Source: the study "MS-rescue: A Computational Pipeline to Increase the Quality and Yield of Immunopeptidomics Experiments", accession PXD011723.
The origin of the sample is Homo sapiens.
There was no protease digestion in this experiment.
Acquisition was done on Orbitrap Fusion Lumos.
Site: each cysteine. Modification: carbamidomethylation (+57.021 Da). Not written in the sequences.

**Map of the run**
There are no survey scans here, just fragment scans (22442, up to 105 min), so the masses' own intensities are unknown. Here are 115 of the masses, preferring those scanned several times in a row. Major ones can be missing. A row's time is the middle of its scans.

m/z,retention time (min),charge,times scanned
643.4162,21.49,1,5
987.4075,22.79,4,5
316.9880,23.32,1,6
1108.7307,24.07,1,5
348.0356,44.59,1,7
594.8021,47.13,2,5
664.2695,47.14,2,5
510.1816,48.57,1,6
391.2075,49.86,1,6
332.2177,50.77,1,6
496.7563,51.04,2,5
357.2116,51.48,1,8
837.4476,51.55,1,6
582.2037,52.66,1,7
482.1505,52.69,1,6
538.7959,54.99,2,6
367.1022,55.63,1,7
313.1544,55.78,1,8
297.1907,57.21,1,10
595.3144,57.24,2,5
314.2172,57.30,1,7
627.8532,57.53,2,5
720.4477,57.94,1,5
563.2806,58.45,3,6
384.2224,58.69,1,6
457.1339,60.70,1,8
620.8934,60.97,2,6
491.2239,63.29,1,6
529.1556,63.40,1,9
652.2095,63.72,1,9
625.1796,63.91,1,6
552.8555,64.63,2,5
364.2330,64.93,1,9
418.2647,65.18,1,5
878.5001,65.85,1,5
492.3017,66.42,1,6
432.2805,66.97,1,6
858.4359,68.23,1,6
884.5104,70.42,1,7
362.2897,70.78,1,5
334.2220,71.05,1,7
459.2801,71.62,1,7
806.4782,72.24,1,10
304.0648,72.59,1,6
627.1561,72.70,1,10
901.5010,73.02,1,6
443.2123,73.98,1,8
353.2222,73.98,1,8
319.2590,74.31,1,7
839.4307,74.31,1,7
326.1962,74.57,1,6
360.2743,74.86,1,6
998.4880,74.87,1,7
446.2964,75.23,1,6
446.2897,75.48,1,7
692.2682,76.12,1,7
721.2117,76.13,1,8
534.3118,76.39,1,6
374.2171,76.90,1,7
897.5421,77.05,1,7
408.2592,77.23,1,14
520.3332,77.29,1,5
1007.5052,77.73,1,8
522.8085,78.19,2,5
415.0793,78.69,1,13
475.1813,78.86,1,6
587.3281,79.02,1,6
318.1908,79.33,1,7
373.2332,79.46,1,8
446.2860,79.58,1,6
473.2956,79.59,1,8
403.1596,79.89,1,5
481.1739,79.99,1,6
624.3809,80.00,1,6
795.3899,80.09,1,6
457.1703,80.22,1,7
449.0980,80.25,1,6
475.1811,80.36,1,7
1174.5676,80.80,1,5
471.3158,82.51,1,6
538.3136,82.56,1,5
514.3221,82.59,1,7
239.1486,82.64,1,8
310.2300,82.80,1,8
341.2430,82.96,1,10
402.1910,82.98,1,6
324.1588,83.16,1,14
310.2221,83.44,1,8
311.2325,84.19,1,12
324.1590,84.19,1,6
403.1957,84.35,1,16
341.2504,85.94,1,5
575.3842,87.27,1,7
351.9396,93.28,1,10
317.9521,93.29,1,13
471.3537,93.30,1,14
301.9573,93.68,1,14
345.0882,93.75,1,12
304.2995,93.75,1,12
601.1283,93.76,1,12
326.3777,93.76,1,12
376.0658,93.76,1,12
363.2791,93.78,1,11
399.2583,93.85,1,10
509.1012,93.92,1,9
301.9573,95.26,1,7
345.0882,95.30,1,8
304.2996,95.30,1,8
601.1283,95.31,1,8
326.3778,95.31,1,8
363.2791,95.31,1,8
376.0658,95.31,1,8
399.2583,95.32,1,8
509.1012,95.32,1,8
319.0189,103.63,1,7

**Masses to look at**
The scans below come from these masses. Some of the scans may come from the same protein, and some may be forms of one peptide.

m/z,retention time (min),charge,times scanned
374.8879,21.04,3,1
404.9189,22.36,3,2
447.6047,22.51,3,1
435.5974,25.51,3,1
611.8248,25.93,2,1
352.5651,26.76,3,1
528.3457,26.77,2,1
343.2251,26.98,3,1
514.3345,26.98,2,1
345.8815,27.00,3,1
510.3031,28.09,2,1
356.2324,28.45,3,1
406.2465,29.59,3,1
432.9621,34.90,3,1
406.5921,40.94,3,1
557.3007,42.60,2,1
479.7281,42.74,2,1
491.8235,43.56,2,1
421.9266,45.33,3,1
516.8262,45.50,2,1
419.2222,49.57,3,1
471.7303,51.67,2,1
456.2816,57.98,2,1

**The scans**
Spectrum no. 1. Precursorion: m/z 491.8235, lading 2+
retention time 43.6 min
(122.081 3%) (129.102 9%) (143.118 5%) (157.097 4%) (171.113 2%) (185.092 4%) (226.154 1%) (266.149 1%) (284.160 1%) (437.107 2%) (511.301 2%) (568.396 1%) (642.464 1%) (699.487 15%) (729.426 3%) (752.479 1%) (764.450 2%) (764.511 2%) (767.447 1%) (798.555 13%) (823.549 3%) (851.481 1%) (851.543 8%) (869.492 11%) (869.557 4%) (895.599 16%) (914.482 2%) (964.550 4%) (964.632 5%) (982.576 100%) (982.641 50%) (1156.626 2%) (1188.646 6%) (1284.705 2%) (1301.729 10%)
Best match: SPVGKRLLL (0.99)
Protein: Lysine-specific demethylase 3B (KDM3B, Q7LBC6)
Labelled peaks:
* 642.464 = y5
* 699.487 = y6
* 798.555 = y7
* 185.092 = b2
* 284.160 = b3
* 851.543 = b8
* 266.149 = b3-18
* 157.097 = a2
* 823.549 = a8
* 982.641 = precursor

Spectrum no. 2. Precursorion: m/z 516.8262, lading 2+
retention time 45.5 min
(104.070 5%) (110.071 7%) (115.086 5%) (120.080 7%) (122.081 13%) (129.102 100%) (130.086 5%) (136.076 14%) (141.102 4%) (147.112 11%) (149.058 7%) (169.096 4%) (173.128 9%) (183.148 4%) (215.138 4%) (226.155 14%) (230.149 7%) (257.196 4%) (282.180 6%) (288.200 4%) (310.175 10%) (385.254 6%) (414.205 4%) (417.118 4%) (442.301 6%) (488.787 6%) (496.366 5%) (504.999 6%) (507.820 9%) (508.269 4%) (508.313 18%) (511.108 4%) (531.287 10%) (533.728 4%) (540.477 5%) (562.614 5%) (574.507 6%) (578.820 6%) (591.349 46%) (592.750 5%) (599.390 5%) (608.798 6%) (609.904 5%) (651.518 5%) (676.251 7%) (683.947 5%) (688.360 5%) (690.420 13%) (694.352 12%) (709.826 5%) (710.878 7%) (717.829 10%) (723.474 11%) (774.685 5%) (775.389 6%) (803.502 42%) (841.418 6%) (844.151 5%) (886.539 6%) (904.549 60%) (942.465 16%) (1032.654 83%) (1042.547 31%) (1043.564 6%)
Best match: KTLVPALYK (0.99)
Protein: Hyccin 2 (HYCC2, Q8IXS8)
Labelled peaks:
* 147.112 = y1
* 310.175 = y2
* 591.349 = y5
* 690.420 = y6
* 803.502 = y7
* 904.549 = y8
* 230.149 = b2
* 442.301 = b4
* 723.474 = b7
* 886.539 = b8
* 129.102 = y1-18
* 130.086 = y1-17
* 507.820 = precursor-18(2+)
* 508.313 = precursor-17(2+)
* 282.180 = int. PAL
* 136.076 = immonium Y

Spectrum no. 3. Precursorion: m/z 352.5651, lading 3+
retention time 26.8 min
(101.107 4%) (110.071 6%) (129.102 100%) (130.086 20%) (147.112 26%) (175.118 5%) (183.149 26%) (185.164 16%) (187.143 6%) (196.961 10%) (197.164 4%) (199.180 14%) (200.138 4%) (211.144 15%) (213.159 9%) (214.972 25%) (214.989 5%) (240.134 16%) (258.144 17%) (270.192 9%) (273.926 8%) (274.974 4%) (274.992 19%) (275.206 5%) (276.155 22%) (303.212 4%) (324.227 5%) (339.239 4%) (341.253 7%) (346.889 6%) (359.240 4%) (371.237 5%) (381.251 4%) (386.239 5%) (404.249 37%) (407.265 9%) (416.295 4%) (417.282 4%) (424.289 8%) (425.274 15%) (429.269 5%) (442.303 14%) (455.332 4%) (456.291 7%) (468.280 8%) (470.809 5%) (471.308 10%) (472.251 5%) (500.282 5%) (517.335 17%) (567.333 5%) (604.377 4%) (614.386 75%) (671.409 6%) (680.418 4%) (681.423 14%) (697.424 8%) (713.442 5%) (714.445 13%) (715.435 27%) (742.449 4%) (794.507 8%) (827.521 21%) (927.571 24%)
Best match: KVLTPIKEK (0.99)
Protein: Centrosomal protein of 120 kDa (CEP120, Q8N960)
Labelled peaks:
* 147.112 = y1
* 276.155 = y2
* 404.249 = y3
* 517.335 = y4
* 614.386 = y5
* 715.435 = y6
* 341.253 = b3
* 442.303 = b4
* 129.102 = y1-18
* 130.086 = y1-17
* 258.144 = y2-18
* 386.239 = y3-18
* 697.424 = y6-18
* 211.144 = b2-17
* 324.227 = b3-17
* 424.289 = b4-18
* 425.274 = b4-17
* 101.107 = a1
* 346.889 = precursor-17(3+)
* 185.164 = int. VL-28
* 213.159 = int. VL
* 339.239 = int. PIK
* 468.280 = int. PIKE

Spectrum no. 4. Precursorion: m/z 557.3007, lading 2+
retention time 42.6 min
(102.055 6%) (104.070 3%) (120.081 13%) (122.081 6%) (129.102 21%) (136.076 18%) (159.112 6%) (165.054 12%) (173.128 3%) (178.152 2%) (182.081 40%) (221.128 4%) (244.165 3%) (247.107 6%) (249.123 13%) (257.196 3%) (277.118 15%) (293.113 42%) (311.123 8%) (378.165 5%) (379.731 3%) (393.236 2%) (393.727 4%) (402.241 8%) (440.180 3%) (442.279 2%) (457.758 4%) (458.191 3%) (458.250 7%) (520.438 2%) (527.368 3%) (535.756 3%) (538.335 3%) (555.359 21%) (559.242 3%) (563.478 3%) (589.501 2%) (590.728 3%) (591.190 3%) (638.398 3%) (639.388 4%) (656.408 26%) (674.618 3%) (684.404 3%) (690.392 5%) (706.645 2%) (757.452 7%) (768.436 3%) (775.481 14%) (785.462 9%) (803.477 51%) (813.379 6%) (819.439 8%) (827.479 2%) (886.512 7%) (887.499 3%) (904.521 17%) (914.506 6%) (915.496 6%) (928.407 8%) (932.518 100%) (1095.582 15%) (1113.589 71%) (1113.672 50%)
Best match: KKANITFEY (0.99)
Protein: Eukaryotic translation initiation factor 3 subunit H (EIF3H, O15372)
Labelled peaks:
* 182.081 = y1
* 311.123 = y2
* 458.191 = y3
* 559.242 = y4
* 257.196 = b2
* 442.279 = b4
* 555.359 = b5
* 656.408 = b6
* 803.477 = b7
* 402.241 = b7(2+)
* 932.518 = b8
* 293.113 = y2-18
* 440.180 = y3-18
* 538.335 = b5-17
* 638.398 = b6-18
* 639.388 = b6-17
* 785.462 = b7-18
* 393.236 = b7-18(2+)
* 393.727 = b7-17(2+)
* 914.506 = b8-18
* 915.496 = b8-17
* 457.758 = b8-18(2+)
* 458.250 = b8-17(2+)
* 527.368 = a5
* 775.481 = a7
* 904.521 = a8
* 1113.589 = precursor
* 221.128 = int. TF-28
* 249.123 = int. TF
* 277.118 = int. FE
* 378.165 = int. TFE
* 102.055 = immonium E
* 120.081 = immonium F
* 136.076 = immonium Y

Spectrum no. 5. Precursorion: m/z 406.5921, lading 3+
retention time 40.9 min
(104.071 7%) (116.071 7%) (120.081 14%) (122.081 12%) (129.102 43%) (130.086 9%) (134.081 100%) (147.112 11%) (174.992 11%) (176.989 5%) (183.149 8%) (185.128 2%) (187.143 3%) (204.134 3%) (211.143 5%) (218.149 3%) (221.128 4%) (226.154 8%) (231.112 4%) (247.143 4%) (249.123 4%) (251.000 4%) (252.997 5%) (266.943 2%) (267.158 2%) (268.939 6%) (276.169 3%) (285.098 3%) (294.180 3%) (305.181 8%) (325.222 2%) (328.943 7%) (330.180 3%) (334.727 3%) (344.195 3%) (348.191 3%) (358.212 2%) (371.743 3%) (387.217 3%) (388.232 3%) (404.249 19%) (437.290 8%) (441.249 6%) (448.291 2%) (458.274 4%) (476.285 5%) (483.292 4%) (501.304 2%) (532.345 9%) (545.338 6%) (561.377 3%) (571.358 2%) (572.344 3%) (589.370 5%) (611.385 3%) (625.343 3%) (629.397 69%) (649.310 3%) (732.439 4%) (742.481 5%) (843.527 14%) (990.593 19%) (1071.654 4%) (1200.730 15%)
Best match: KVFTLPKVSAK (0.99)
Protein: Lethal(2) giant larvae protein homolog 1 (LLGL1, Q15334) (or a close relative)
Labelled peaks:
* 147.112 = y1
* 218.149 = y2
* 305.181 = y3
* 404.249 = y4
* 532.345 = y5
* 629.397 = y6
* 742.481 = y7
* 371.743 = y7(2+)
* 843.527 = y8
* 990.593 = y9
* 545.338 = y10(2+)
* 476.285 = b4
* 589.370 = b5
* 1071.654 = b10
* 129.102 = y1-18
* 130.086 = y1-17
* 611.385 = y6-18
* 211.143 = b2-17
* 358.212 = b3-17
* 458.274 = b4-18
* 571.358 = b5-18
* 572.344 = b5-17
* 448.291 = b8-18(2+)
* 561.377 = a5
* 221.128 = int. FT-28
* 226.154 = int. PK
* 231.112 = int. FT-18
* 247.143 = int. VF
* 249.123 = int. FT
* 325.222 = int. PKV
* 330.180 = int. VFT-18
* 348.191 = int. VFT
* 483.292 = int. PKVSA
* 120.081 = immonium F

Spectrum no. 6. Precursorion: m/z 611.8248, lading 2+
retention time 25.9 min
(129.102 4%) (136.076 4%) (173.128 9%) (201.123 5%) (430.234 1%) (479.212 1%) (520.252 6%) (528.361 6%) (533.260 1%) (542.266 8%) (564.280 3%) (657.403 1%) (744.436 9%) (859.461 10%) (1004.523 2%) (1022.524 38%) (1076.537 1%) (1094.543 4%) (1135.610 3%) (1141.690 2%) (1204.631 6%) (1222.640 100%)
Best match: SLYDSEPRKK (0.99)
Protein: RNA-binding protein MEX3B (MEX3B, Q6ZN04)
Labelled peaks:
* 528.361 = y4
* 657.403 = y5
* 744.436 = y6
* 859.461 = y7
* 430.234 = y7(2+)
* 1022.524 = y8
* 1135.610 = y9
* 201.123 = b2
* 479.212 = b4
* 1076.537 = b9
* 129.102 = y1-18
* 1004.523 = y8-18
* 173.128 = a2
* 1222.640 = precursor
* 136.076 = immonium Y

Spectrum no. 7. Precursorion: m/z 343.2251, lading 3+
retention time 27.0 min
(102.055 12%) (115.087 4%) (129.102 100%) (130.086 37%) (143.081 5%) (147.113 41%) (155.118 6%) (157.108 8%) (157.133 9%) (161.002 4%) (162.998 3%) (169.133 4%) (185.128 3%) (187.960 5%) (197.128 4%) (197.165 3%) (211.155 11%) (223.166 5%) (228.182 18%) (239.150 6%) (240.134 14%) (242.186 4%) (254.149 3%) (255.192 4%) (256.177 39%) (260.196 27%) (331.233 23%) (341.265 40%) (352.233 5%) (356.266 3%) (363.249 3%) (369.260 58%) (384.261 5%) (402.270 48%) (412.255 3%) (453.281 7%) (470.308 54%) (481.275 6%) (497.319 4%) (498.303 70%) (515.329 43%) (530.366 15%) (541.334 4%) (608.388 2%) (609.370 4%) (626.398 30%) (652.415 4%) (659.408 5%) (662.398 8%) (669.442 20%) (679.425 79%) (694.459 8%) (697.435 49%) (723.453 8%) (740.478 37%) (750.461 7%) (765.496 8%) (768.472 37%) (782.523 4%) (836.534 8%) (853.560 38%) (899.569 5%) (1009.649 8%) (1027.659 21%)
Best match: RVLEKAALK (0.99)
Protein: Saccharopine dehydrogenase-like oxidoreductase (SCCPDH, Q8NBX0)
Labelled peaks:
* 147.113 = y1
* 260.196 = y2
* 331.233 = y3
* 402.270 = y4
* 530.366 = y5
* 659.408 = y6
* 256.177 = b2
* 369.260 = b3
* 498.303 = b4
* 626.398 = b5
* 697.435 = b6
* 768.472 = b7
* 129.102 = y1-18
* 130.086 = y1-17
* 242.186 = y2-18
* 384.261 = y4-18
* 239.150 = b2-17
* 352.233 = b3-17
* 481.275 = b4-17
* 608.388 = b5-18
* 609.370 = b5-17
* 679.425 = b6-18
* 750.461 = b7-18
* 228.182 = a2
* 341.265 = a3
* 470.308 = a4
* 669.442 = a6
* 740.478 = a7
* 1027.659 = precursor
* 115.087 = int. AA-28
* 143.081 = int. AA
* 157.133 = int. AL-28
* 185.128 = int. AL
* 102.055 = immonium E

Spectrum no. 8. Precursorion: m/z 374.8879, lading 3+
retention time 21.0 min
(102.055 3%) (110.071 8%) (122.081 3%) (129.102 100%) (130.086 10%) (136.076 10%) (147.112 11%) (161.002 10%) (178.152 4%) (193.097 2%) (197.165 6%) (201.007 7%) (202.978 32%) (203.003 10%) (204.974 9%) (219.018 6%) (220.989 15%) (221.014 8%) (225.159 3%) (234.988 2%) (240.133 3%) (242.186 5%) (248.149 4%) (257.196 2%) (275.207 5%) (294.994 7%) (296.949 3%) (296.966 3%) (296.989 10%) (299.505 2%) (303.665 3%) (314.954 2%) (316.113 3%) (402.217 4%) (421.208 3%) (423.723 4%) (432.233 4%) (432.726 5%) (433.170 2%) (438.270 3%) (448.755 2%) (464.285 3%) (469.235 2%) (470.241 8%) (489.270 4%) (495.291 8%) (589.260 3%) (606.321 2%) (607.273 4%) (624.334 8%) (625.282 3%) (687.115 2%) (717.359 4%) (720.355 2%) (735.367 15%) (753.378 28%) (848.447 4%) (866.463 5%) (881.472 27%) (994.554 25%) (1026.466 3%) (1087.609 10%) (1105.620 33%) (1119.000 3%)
Best match: KIKEEGYKK (0.99)
Protein: Coiled-coil domain-containing protein 152 (CCDC152, Q4G0S7)
Labelled peaks:
* 147.112 = y1
* 275.207 = y2
* 438.270 = y3
* 495.291 = y4
* 248.149 = y4(2+)
* 624.334 = y5
* 753.378 = y6
* 881.472 = y7
* 994.554 = y8
* 242.186 = b2
* 848.447 = b7
* 129.102 = y1-18
* 130.086 = y1-17
* 257.196 = y2-18
* 606.321 = y5-18
* 303.665 = y5-18(2+)
* 735.367 = y6-18
* 432.233 = y7-18(2+)
* 432.726 = y7-17(2+)
* 489.270 = y8-17(2+)
* 225.159 = b2-17
* 316.113 = int. EEG
* 102.055 = immonium E
* 136.076 = immonium Y

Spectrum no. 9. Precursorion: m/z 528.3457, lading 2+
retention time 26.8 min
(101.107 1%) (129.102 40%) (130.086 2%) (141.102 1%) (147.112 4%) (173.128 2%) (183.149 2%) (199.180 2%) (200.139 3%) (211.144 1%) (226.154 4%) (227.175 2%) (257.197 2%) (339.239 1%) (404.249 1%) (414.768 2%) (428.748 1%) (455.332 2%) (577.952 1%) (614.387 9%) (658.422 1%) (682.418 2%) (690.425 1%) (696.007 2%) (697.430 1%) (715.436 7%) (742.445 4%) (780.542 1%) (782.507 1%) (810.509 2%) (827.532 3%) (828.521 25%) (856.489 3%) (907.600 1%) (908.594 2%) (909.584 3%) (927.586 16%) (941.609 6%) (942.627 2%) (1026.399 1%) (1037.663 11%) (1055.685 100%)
The same neutral mass as scan 3, in a different charge state and at about the same time. Shared peaks include scan 3's y1, y3, y5 and y6.
Best match: KVLTPIKEK (0.99)
Protein: Centrosomal protein of 120 kDa (CEP120, Q8N960)
Labelled peaks:
* 147.112 = y1
* 404.249 = y3
* 614.387 = y5
* 715.436 = y6
* 828.521 = y7
* 414.768 = y7(2+)
* 927.586 = y8
* 780.542 = b7
* 909.584 = b8
* 129.102 = y1-18
* 130.086 = y1-17
* 697.430 = y6-18
* 810.509 = y7-18
* 211.144 = b2-17
* 101.107 = a1
* 1055.685 = precursor
* 339.239 = int. PIK

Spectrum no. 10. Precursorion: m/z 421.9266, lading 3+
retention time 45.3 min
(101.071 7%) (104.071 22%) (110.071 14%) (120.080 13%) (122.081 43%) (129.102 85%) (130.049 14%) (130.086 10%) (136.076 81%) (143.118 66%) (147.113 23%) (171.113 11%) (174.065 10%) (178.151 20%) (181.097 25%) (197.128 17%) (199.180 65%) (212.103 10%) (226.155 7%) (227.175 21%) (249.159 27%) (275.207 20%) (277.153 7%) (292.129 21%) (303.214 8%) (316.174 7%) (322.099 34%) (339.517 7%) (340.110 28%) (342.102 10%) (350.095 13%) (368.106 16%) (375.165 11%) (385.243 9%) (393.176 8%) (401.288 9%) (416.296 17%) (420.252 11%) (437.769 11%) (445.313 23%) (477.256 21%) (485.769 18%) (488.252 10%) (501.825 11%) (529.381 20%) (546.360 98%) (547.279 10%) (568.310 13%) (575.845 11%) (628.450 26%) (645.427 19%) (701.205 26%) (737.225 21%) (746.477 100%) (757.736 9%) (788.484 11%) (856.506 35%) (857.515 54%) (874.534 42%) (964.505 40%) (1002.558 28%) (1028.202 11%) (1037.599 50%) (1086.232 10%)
Best match: ILYQTVTGLKK (0.99)
Protein: Serine/threonine-protein kinase RIO1 (RIOK1, Q9BRS2)
Labelled peaks:
* 147.113 = y1
* 275.207 = y2
* 445.313 = y4
* 546.360 = y5
* 645.427 = y6
* 746.477 = y7
* 874.534 = y8
* 437.769 = y8(2+)
* 1037.599 = y9
* 575.845 = y10(2+)
* 227.175 = b2
* 129.102 = y1-18
* 130.086 = y1-17
* 857.515 = y8-17
* 199.180 = a2
* 143.118 = int. GL-28
* 171.113 = int. GL
* 249.159 = int. LY-28
* 277.153 = int. LY
* 292.129 = int. YQ
* 375.165 = int. YQT-18
* 393.176 = int. YQT
* 101.071 = immonium Q
* 136.076 = immonium Y

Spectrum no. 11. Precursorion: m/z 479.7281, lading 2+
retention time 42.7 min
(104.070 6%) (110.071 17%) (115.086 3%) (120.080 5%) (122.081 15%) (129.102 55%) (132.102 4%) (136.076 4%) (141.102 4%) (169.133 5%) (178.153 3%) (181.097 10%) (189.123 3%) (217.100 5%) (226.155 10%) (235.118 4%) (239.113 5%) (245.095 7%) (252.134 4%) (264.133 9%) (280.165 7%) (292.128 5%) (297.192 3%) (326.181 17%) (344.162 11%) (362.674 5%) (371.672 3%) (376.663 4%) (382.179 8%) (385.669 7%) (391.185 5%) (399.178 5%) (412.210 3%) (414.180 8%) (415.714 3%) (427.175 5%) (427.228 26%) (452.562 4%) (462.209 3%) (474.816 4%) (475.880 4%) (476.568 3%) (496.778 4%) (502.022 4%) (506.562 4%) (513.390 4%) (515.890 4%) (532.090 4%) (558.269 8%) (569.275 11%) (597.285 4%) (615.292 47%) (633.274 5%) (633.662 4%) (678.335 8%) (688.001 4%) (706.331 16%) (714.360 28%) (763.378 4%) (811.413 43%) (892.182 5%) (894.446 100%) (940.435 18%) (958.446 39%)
Best match: M(+15.99)PVGMTHGL (0.99)
Protein: TOX high mobility group box family member 4 (TOX4, O94842)
Labelled peaks:
* 132.102 = y1
* 189.123 = y2
* 326.181 = y3
* 427.228 = y4
* 558.269 = y5
* 615.292 = y6
* 714.360 = y7
* 811.413 = y8
* 245.095 = b2
* 344.162 = b3
* 633.274 = b6
* 385.669 = b7(2+)
* 414.180 = b8(2+)
* 597.285 = y6-18
* 181.097 = b2-64
* 280.165 = b3-64
* 569.275 = b6-64
* 706.331 = b7-64
* 376.663 = b7-18(2+)
* 217.100 = a2
* 958.446 = precursor
* 427.175 = int. GMTH
* 110.071 = immonium H

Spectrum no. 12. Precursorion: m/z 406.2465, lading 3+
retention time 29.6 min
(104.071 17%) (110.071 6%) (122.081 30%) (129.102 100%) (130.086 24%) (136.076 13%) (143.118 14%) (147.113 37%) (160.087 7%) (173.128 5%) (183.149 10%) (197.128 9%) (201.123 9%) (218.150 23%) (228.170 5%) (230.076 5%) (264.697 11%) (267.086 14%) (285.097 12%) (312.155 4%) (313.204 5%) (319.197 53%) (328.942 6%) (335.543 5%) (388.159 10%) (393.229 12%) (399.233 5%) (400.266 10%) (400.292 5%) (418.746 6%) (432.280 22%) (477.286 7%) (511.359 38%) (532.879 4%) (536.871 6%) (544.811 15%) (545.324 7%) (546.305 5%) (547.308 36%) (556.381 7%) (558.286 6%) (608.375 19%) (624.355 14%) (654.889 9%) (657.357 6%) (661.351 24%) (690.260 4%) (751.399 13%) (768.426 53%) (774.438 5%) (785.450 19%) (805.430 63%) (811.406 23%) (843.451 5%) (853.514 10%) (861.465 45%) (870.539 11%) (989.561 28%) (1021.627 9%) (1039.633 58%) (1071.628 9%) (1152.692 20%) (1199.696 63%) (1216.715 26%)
Best match: KVKSLNDITAK (0.99)
Protein: ATP synthase peripheral stalk subunit OSCP, mitochondrial (ATP5PO, P48047)
Labelled peaks:
* 147.113 = y1
* 218.150 = y2
* 319.197 = y3
* 432.280 = y4
* 547.308 = y5
* 661.351 = y6
* 774.438 = y7
* 861.465 = y8
* 989.561 = y9
* 228.170 = b2
* 556.381 = b5
* 785.450 = b7
* 393.229 = b7(2+)
* 129.102 = y1-18
* 130.086 = y1-17
* 201.123 = y2-17
* 843.451 = y8-18
* 768.426 = b7-17

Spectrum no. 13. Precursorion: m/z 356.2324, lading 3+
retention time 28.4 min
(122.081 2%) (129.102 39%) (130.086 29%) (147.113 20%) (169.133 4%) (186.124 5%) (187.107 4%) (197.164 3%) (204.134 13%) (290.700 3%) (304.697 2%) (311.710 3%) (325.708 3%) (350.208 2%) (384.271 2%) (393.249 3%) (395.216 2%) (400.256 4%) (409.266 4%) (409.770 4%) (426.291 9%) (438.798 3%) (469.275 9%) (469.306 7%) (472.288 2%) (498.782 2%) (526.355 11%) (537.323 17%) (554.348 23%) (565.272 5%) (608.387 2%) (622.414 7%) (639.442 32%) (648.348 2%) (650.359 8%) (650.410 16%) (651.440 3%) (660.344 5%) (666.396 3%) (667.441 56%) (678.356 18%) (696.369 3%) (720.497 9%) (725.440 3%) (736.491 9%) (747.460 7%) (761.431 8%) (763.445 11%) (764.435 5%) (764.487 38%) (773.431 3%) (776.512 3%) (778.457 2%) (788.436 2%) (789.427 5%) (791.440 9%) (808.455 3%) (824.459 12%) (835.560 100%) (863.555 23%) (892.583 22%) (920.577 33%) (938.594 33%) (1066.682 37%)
Best match: RIRQLPVGK (0.99)
Protein: pre-rRNA 2'-O-ribose RNA methyltransferase FTSJ3 (FTSJ3, Q8IY81)
Labelled peaks:
* 147.113 = y1
* 204.134 = y2
* 400.256 = y4
* 426.291 = b3
* 554.348 = b4
* 667.441 = b5
* 764.487 = b6
* 863.555 = b7
* 920.577 = b8
* 129.102 = y1-18
* 130.086 = y1-17
* 186.124 = y2-18
* 187.107 = y2-17
* 409.266 = b3-17
* 537.323 = b4-17
* 650.410 = b5-17
* 325.708 = b5-17(2+)
* 747.460 = b6-17
* 526.355 = a4
* 639.442 = a5
* 736.491 = a6
* 835.560 = a7
* 892.583 = a8
* 1066.682 = precursor

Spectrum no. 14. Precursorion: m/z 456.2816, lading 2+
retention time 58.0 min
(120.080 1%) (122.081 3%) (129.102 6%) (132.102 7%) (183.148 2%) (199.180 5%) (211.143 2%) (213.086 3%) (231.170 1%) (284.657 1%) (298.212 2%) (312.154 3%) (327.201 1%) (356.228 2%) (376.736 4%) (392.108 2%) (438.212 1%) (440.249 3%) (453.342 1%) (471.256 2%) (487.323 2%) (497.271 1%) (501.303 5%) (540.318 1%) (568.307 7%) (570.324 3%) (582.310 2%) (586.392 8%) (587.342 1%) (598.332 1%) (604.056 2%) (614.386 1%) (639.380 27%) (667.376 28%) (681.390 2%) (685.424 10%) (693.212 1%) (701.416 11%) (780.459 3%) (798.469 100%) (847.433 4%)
Best match: IPDVKGAVL (0.75) or LPGDKGLVL (0.20)
More than one peptide fits the precursor and some of the fragments.
Protein: Phosphoserine aminotransferase (PSAT1, Q9Y617), if the peptide is right
Labelled peaks (top candidate):
* 132.102 = y1
* 231.170 = y2
* 487.323 = y5
* 586.392 = y6
* 701.416 = y7
* 798.469 = y8
* 211.143 = b2
* 681.390 = b7
* 780.459 = b8
* 183.148 = a2
* 213.086 = int. PD
* 312.154 = int. PDV
* 356.228 = int. VKGA
* 440.249 = int. PDVK
* 497.271 = int. PDVKG
* 568.307 = int. PDVKGA

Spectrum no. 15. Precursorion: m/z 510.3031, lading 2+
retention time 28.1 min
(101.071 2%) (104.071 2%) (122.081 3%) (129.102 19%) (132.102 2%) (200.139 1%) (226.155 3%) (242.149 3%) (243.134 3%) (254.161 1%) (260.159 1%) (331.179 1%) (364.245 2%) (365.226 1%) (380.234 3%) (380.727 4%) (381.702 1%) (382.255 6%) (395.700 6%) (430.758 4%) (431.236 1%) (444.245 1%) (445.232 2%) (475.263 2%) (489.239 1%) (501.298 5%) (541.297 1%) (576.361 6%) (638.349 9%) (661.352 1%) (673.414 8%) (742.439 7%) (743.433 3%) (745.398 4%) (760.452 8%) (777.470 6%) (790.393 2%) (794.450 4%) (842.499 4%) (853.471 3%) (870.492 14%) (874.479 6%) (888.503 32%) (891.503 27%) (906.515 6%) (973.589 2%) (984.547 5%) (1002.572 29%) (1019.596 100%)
Best match: KPRPPPSQL (0.99)
Protein: SAC3 domain-containing protein 1 (SAC3D1, A6NKF1)
Labelled peaks:
* 132.102 = y1
* 260.159 = y2
* 444.245 = y4
* 541.297 = y5
* 638.349 = y6
* 794.450 = y7
* 891.503 = y8
* 226.155 = b2
* 382.255 = b3
* 576.361 = b5
* 673.414 = b6
* 760.452 = b7
* 380.727 = b7(2+)
* 888.503 = b8
* 242.149 = y2-18
* 243.134 = y2-17
* 874.479 = y8-17
* 364.245 = b3-18
* 365.226 = b3-17
* 742.439 = b7-18
* 870.492 = b8-18
* 501.298 = precursor-18(2+)
* 1019.596 = precursor
* 254.161 = int. PR
* 101.071 = immonium Q

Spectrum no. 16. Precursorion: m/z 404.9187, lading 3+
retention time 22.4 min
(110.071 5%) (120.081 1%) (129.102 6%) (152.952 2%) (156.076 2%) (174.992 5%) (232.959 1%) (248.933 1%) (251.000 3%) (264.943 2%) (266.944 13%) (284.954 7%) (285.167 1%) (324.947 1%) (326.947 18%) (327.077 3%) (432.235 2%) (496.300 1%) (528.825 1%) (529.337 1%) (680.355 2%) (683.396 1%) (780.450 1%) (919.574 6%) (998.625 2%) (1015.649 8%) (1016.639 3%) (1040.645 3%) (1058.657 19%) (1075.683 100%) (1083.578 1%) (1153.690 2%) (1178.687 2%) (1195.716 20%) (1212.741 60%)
Best match: RLYKRALRH (0.90)
Protein: NADH dehydrogenase [ubiquinone] 1 beta subcomplex subunit 9 (NDUFB9, Q9Y6M9)
Labelled peaks:
* 156.076 = y1
* 496.300 = y4
* 528.825 = y8(2+)
* 529.337 = b8(2+)
* 1040.645 = b8-17
* 1212.741 = precursor
* 110.071 = immonium H

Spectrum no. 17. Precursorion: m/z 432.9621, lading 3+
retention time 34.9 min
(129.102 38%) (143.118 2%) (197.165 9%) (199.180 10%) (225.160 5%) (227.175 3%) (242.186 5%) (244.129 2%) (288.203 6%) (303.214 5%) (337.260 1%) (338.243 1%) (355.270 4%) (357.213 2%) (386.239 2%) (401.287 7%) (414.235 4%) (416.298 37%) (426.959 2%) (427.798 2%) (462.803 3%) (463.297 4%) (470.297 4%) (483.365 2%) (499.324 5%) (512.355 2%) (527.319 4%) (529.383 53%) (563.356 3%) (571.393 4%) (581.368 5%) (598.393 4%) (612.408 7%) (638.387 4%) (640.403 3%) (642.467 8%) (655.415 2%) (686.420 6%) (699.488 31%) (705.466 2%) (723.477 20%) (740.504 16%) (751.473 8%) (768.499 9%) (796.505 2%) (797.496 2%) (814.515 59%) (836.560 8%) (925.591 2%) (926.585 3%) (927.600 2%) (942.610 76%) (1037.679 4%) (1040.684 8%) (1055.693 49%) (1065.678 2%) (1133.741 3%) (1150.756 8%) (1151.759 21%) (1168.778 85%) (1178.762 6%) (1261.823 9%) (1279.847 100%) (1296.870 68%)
Best match: KLIKDGLIIRK (0.99)
Protein: Large ribosomal subunit protein eL19 (RPL19, P84098)
Labelled peaks:
* 303.214 = y2
* 416.298 = y3
* 529.383 = y4
* 642.467 = y5
* 699.488 = y6
* 814.515 = y7
* 942.610 = y8
* 1055.693 = y9
* 1168.778 = y10
* 242.186 = b2
* 355.270 = b3
* 483.365 = b4
* 598.393 = b5
* 655.415 = b6
* 768.499 = b7
* 129.102 = y1-18
* 512.355 = y4-17
* 796.505 = y7-18
* 797.496 = y7-17
* 925.591 = y8-17
* 462.803 = y8-18(2+)
* 463.297 = y8-17(2+)
* 1037.679 = y9-18
* 1151.759 = y10-17
* 225.160 = b2-17
* 337.260 = b3-18
* 338.243 = b3-17
* 581.368 = b5-17
* 638.387 = b6-17
* 751.473 = b7-17
* 1133.741 = b10-17
* 740.504 = a7
* 426.959 = precursor-18(3+)
* 1296.870 = precursor
* 199.180 = int. LI-28
* 227.175 = int. LI
* 244.129 = int. KD
* 357.213 = int. IKD
* 414.235 = int. IKDG
* 470.297 = int. LIKD

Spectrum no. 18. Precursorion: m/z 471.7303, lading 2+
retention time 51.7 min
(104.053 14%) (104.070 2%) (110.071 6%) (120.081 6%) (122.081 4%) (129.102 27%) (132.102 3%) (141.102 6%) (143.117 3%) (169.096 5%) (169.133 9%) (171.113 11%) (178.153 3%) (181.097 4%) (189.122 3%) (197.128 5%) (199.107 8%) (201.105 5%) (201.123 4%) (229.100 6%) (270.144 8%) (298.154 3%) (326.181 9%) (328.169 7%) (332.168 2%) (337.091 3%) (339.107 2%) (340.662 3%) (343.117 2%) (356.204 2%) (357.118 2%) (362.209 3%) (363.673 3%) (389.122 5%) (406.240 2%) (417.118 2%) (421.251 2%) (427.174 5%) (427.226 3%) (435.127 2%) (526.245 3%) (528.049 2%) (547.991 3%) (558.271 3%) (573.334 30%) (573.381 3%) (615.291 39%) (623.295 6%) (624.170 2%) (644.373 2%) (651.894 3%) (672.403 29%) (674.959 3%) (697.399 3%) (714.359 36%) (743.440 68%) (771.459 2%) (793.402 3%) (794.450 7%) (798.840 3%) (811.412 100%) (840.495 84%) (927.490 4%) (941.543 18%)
Compared with scan 11, this peptide measures about 16.00 Da lighter. The peaks in common include that scan's y1, y2, y3, y4, y5, y6, y7 and y8. Shifted by that mass: that scan's b2 to 229.100, b3 to 328.169.
Best match: MPVGMTHGL (0.99)
Protein: TOX high mobility group box family member 4 (TOX4, O94842)
Labelled peaks:
* 132.102 = y1
* 189.122 = y2
* 326.181 = y3
* 427.226 = y4
* 558.271 = y5
* 615.291 = y6
* 714.359 = y7
* 811.412 = y8
* 229.100 = b2
* 328.169 = b3
* 171.113 = y2-18
* 793.402 = y8-18
* 201.105 = a2
* 427.174 = int. GMTH
* 623.295 = int. PVGMTH
* 104.053 = immonium M
* 110.071 = immonium H

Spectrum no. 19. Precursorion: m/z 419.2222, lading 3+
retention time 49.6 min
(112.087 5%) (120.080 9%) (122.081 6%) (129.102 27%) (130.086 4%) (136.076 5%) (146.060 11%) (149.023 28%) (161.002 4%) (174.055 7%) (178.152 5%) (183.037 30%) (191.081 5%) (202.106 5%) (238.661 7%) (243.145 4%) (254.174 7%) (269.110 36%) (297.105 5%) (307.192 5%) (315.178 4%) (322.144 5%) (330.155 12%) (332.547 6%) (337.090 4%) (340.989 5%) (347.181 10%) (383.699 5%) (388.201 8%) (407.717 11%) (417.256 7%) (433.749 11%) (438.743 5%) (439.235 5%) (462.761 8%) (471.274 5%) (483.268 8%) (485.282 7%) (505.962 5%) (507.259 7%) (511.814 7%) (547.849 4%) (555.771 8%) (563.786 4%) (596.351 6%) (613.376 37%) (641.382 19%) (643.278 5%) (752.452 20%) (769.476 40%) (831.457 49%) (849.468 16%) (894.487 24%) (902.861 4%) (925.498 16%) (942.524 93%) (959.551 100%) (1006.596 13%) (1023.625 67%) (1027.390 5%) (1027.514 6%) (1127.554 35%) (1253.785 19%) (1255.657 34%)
Best match: unidentified

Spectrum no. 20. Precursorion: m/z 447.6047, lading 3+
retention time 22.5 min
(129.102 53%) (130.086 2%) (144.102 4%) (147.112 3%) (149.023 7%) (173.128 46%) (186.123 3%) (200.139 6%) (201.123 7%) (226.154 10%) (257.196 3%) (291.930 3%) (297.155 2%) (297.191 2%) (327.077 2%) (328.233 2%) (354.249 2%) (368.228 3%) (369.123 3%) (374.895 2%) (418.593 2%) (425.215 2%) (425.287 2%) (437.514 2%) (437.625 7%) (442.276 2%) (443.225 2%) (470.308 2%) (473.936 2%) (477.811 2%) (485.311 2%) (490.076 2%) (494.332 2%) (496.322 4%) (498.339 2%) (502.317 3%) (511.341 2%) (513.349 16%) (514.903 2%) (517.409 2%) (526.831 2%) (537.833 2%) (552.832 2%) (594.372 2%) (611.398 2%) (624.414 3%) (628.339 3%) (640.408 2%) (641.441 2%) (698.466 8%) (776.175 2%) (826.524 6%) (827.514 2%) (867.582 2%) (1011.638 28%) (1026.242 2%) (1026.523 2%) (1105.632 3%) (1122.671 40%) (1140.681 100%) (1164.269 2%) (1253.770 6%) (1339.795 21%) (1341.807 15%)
Best match: SIEGKQGKPRLK (0.99)
Protein: NADH dehydrogenase [ubiquinone] flavoprotein 1, mitochondrial (NDUFV1, P49821)
Labelled peaks:
* 147.112 = y1
* 513.349 = y4
* 641.441 = y5
* 698.466 = y6
* 826.524 = y7
* 477.811 = y8(2+)
* 1011.638 = y9
* 1140.681 = y10
* 1253.770 = y11
* 418.593 = y11(3+)
* 201.123 = b2
* 129.102 = y1-18
* 130.086 = y1-17
* 200.139 = y3-17(2+)
* 496.322 = y4-17
* 624.414 = y5-17
* 1122.671 = y10-18
* 173.128 = a2
* 186.123 = int. GK
* 226.154 = int. KP
* 442.276 = int. KQGK
* 443.225 = int. EGKQ

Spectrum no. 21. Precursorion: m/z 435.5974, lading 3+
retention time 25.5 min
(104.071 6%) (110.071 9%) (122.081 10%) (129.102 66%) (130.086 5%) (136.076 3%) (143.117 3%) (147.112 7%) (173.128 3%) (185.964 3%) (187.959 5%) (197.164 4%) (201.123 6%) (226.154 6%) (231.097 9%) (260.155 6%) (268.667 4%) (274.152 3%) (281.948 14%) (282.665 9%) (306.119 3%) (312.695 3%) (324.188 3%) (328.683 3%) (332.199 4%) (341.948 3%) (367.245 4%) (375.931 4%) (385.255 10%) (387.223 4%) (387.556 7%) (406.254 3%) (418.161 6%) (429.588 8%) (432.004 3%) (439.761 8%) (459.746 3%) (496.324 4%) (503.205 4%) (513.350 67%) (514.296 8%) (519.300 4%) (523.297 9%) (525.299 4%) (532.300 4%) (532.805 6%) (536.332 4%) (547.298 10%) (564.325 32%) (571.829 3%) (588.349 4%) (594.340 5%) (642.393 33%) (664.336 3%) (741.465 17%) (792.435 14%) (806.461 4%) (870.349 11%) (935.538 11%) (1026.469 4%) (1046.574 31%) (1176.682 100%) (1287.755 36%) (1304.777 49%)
Best match: KLQGHVEPLRK (0.99)
Protein: E3 ubiquitin-protein ligase TRIM41 (TRIM41, Q8WV44)
Labelled peaks:
* 147.112 = y1
* 513.350 = y4
* 642.393 = y5
* 741.465 = y6
* 439.761 = y7(2+)
* 935.538 = y8
* 532.300 = y9(2+)
* 1176.682 = y10
* 564.325 = b5
* 282.665 = b5(2+)
* 332.199 = b6(2+)
* 792.435 = b7
* 129.102 = y1-18
* 130.086 = y1-17
* 496.324 = y4-17
* 312.695 = y5-18(2+)
* 1046.574 = y9-17
* 523.297 = y9-18(2+)
* 547.298 = b5-17
* 274.152 = b5-17(2+)
* 536.332 = a5
* 1304.777 = precursor
* 367.245 = int. PLR
* 110.071 = immonium H

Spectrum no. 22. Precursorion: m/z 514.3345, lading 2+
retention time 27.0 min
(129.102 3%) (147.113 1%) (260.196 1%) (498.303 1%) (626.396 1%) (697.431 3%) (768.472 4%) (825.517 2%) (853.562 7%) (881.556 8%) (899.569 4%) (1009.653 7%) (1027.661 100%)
Same neutral mass as scan 7, in a different charge state and at about the same time. Shared peaks include scan 7's b4, b5, b6, b7, y1 and y2.
Best match: RVLEKAALK (0.99)
Protein: Saccharopine dehydrogenase-like oxidoreductase (SCCPDH, Q8NBX0)
Labelled peaks:
* 147.113 = y1
* 260.196 = y2
* 498.303 = b4
* 626.396 = b5
* 697.431 = b6
* 768.472 = b7
* 881.556 = b8
* 129.102 = y1-18
* 853.562 = a8
* 1027.661 = precursor

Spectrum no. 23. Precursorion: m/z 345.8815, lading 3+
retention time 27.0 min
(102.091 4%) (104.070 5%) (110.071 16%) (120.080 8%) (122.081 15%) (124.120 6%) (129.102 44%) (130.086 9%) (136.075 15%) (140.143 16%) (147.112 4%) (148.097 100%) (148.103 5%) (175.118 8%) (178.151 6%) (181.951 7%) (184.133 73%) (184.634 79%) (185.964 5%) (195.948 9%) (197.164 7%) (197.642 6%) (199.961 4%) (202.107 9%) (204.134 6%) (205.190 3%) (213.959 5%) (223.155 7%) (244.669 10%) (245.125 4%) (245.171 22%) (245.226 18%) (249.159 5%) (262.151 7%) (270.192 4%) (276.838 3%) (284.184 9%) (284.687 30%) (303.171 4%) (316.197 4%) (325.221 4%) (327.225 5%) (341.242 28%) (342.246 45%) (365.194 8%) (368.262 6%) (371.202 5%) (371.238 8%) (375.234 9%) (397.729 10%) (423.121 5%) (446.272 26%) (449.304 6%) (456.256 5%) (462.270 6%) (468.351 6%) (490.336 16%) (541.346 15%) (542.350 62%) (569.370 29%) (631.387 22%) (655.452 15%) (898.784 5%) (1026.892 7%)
Best match: KLYGKALSR (0.90)
Protein: Zinc finger protein 491 (ZNF491, Q8N8L2)
Labelled peaks:
* 175.118 = y1
* 262.151 = y2
* 375.234 = y3
* 446.272 = y4
* 631.387 = y6
* 316.197 = y6(2+)
* 397.729 = y7(2+)
* 462.270 = b4
* 245.125 = y2-17
* 136.075 = immonium Y

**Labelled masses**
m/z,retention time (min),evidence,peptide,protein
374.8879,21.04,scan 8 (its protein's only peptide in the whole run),KIKEEGYKK,CCDC152 (rests on one peptide)
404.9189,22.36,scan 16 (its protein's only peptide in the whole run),RLYKRALRH,NDUFB9 (rests on one peptide)
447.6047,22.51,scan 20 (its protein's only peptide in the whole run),SIEGKQGKPRLK,NDUFV1 (rests on one peptide)
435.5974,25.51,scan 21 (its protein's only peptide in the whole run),KLQGHVEPLRK,TRIM41 (rests on one peptide)
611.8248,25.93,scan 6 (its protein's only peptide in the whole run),SLYDSEPRKK,MEX3B (rests on one peptide)
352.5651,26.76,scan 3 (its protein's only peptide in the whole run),KVLTPIKEK,CEP120 (rests on one peptide)
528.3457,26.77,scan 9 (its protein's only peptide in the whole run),KVLTPIKEK,CEP120 (rests on one peptide)
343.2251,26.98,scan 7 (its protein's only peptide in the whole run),RVLEKAALK,SCCPDH (rests on one peptide)
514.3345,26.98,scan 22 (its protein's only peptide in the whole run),RVLEKAALK,SCCPDH (rests on one peptide)
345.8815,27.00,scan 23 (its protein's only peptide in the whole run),KLYGKALSR,ZNF491 (rests on one peptide)
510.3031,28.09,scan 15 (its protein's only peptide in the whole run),KPRPPPSQL,SAC3D1 (rests on one peptide)
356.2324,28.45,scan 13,RIRQLPVGK,FTSJ3
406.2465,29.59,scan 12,KVKSLNDITAK,ATP5PO
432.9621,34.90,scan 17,KLIKDGLIIRK,RPL19
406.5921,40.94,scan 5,KVFTLPKVSAK,LLGL1 (or a close relative)
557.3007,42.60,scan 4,KKANITFEY,EIF3H
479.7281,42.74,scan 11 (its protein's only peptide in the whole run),M(+15.99)PVGMTHGL,TOX4 (rests on one peptide)
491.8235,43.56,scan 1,SPVGKRLLL,KDM3B
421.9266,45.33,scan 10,ILYQTVTGLKK,RIOK1
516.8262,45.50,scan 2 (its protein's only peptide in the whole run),KTLVPALYK,HYCC2 (rests on one peptide)
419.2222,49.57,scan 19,unknown,-
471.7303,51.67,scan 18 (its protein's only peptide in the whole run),MPVGMTHGL,TOX4 (rests on one peptide)
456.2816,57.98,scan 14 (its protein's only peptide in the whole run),IPDVKGAVL (uncertain),"PSAT1, if the peptide is right (rests on one peptide)"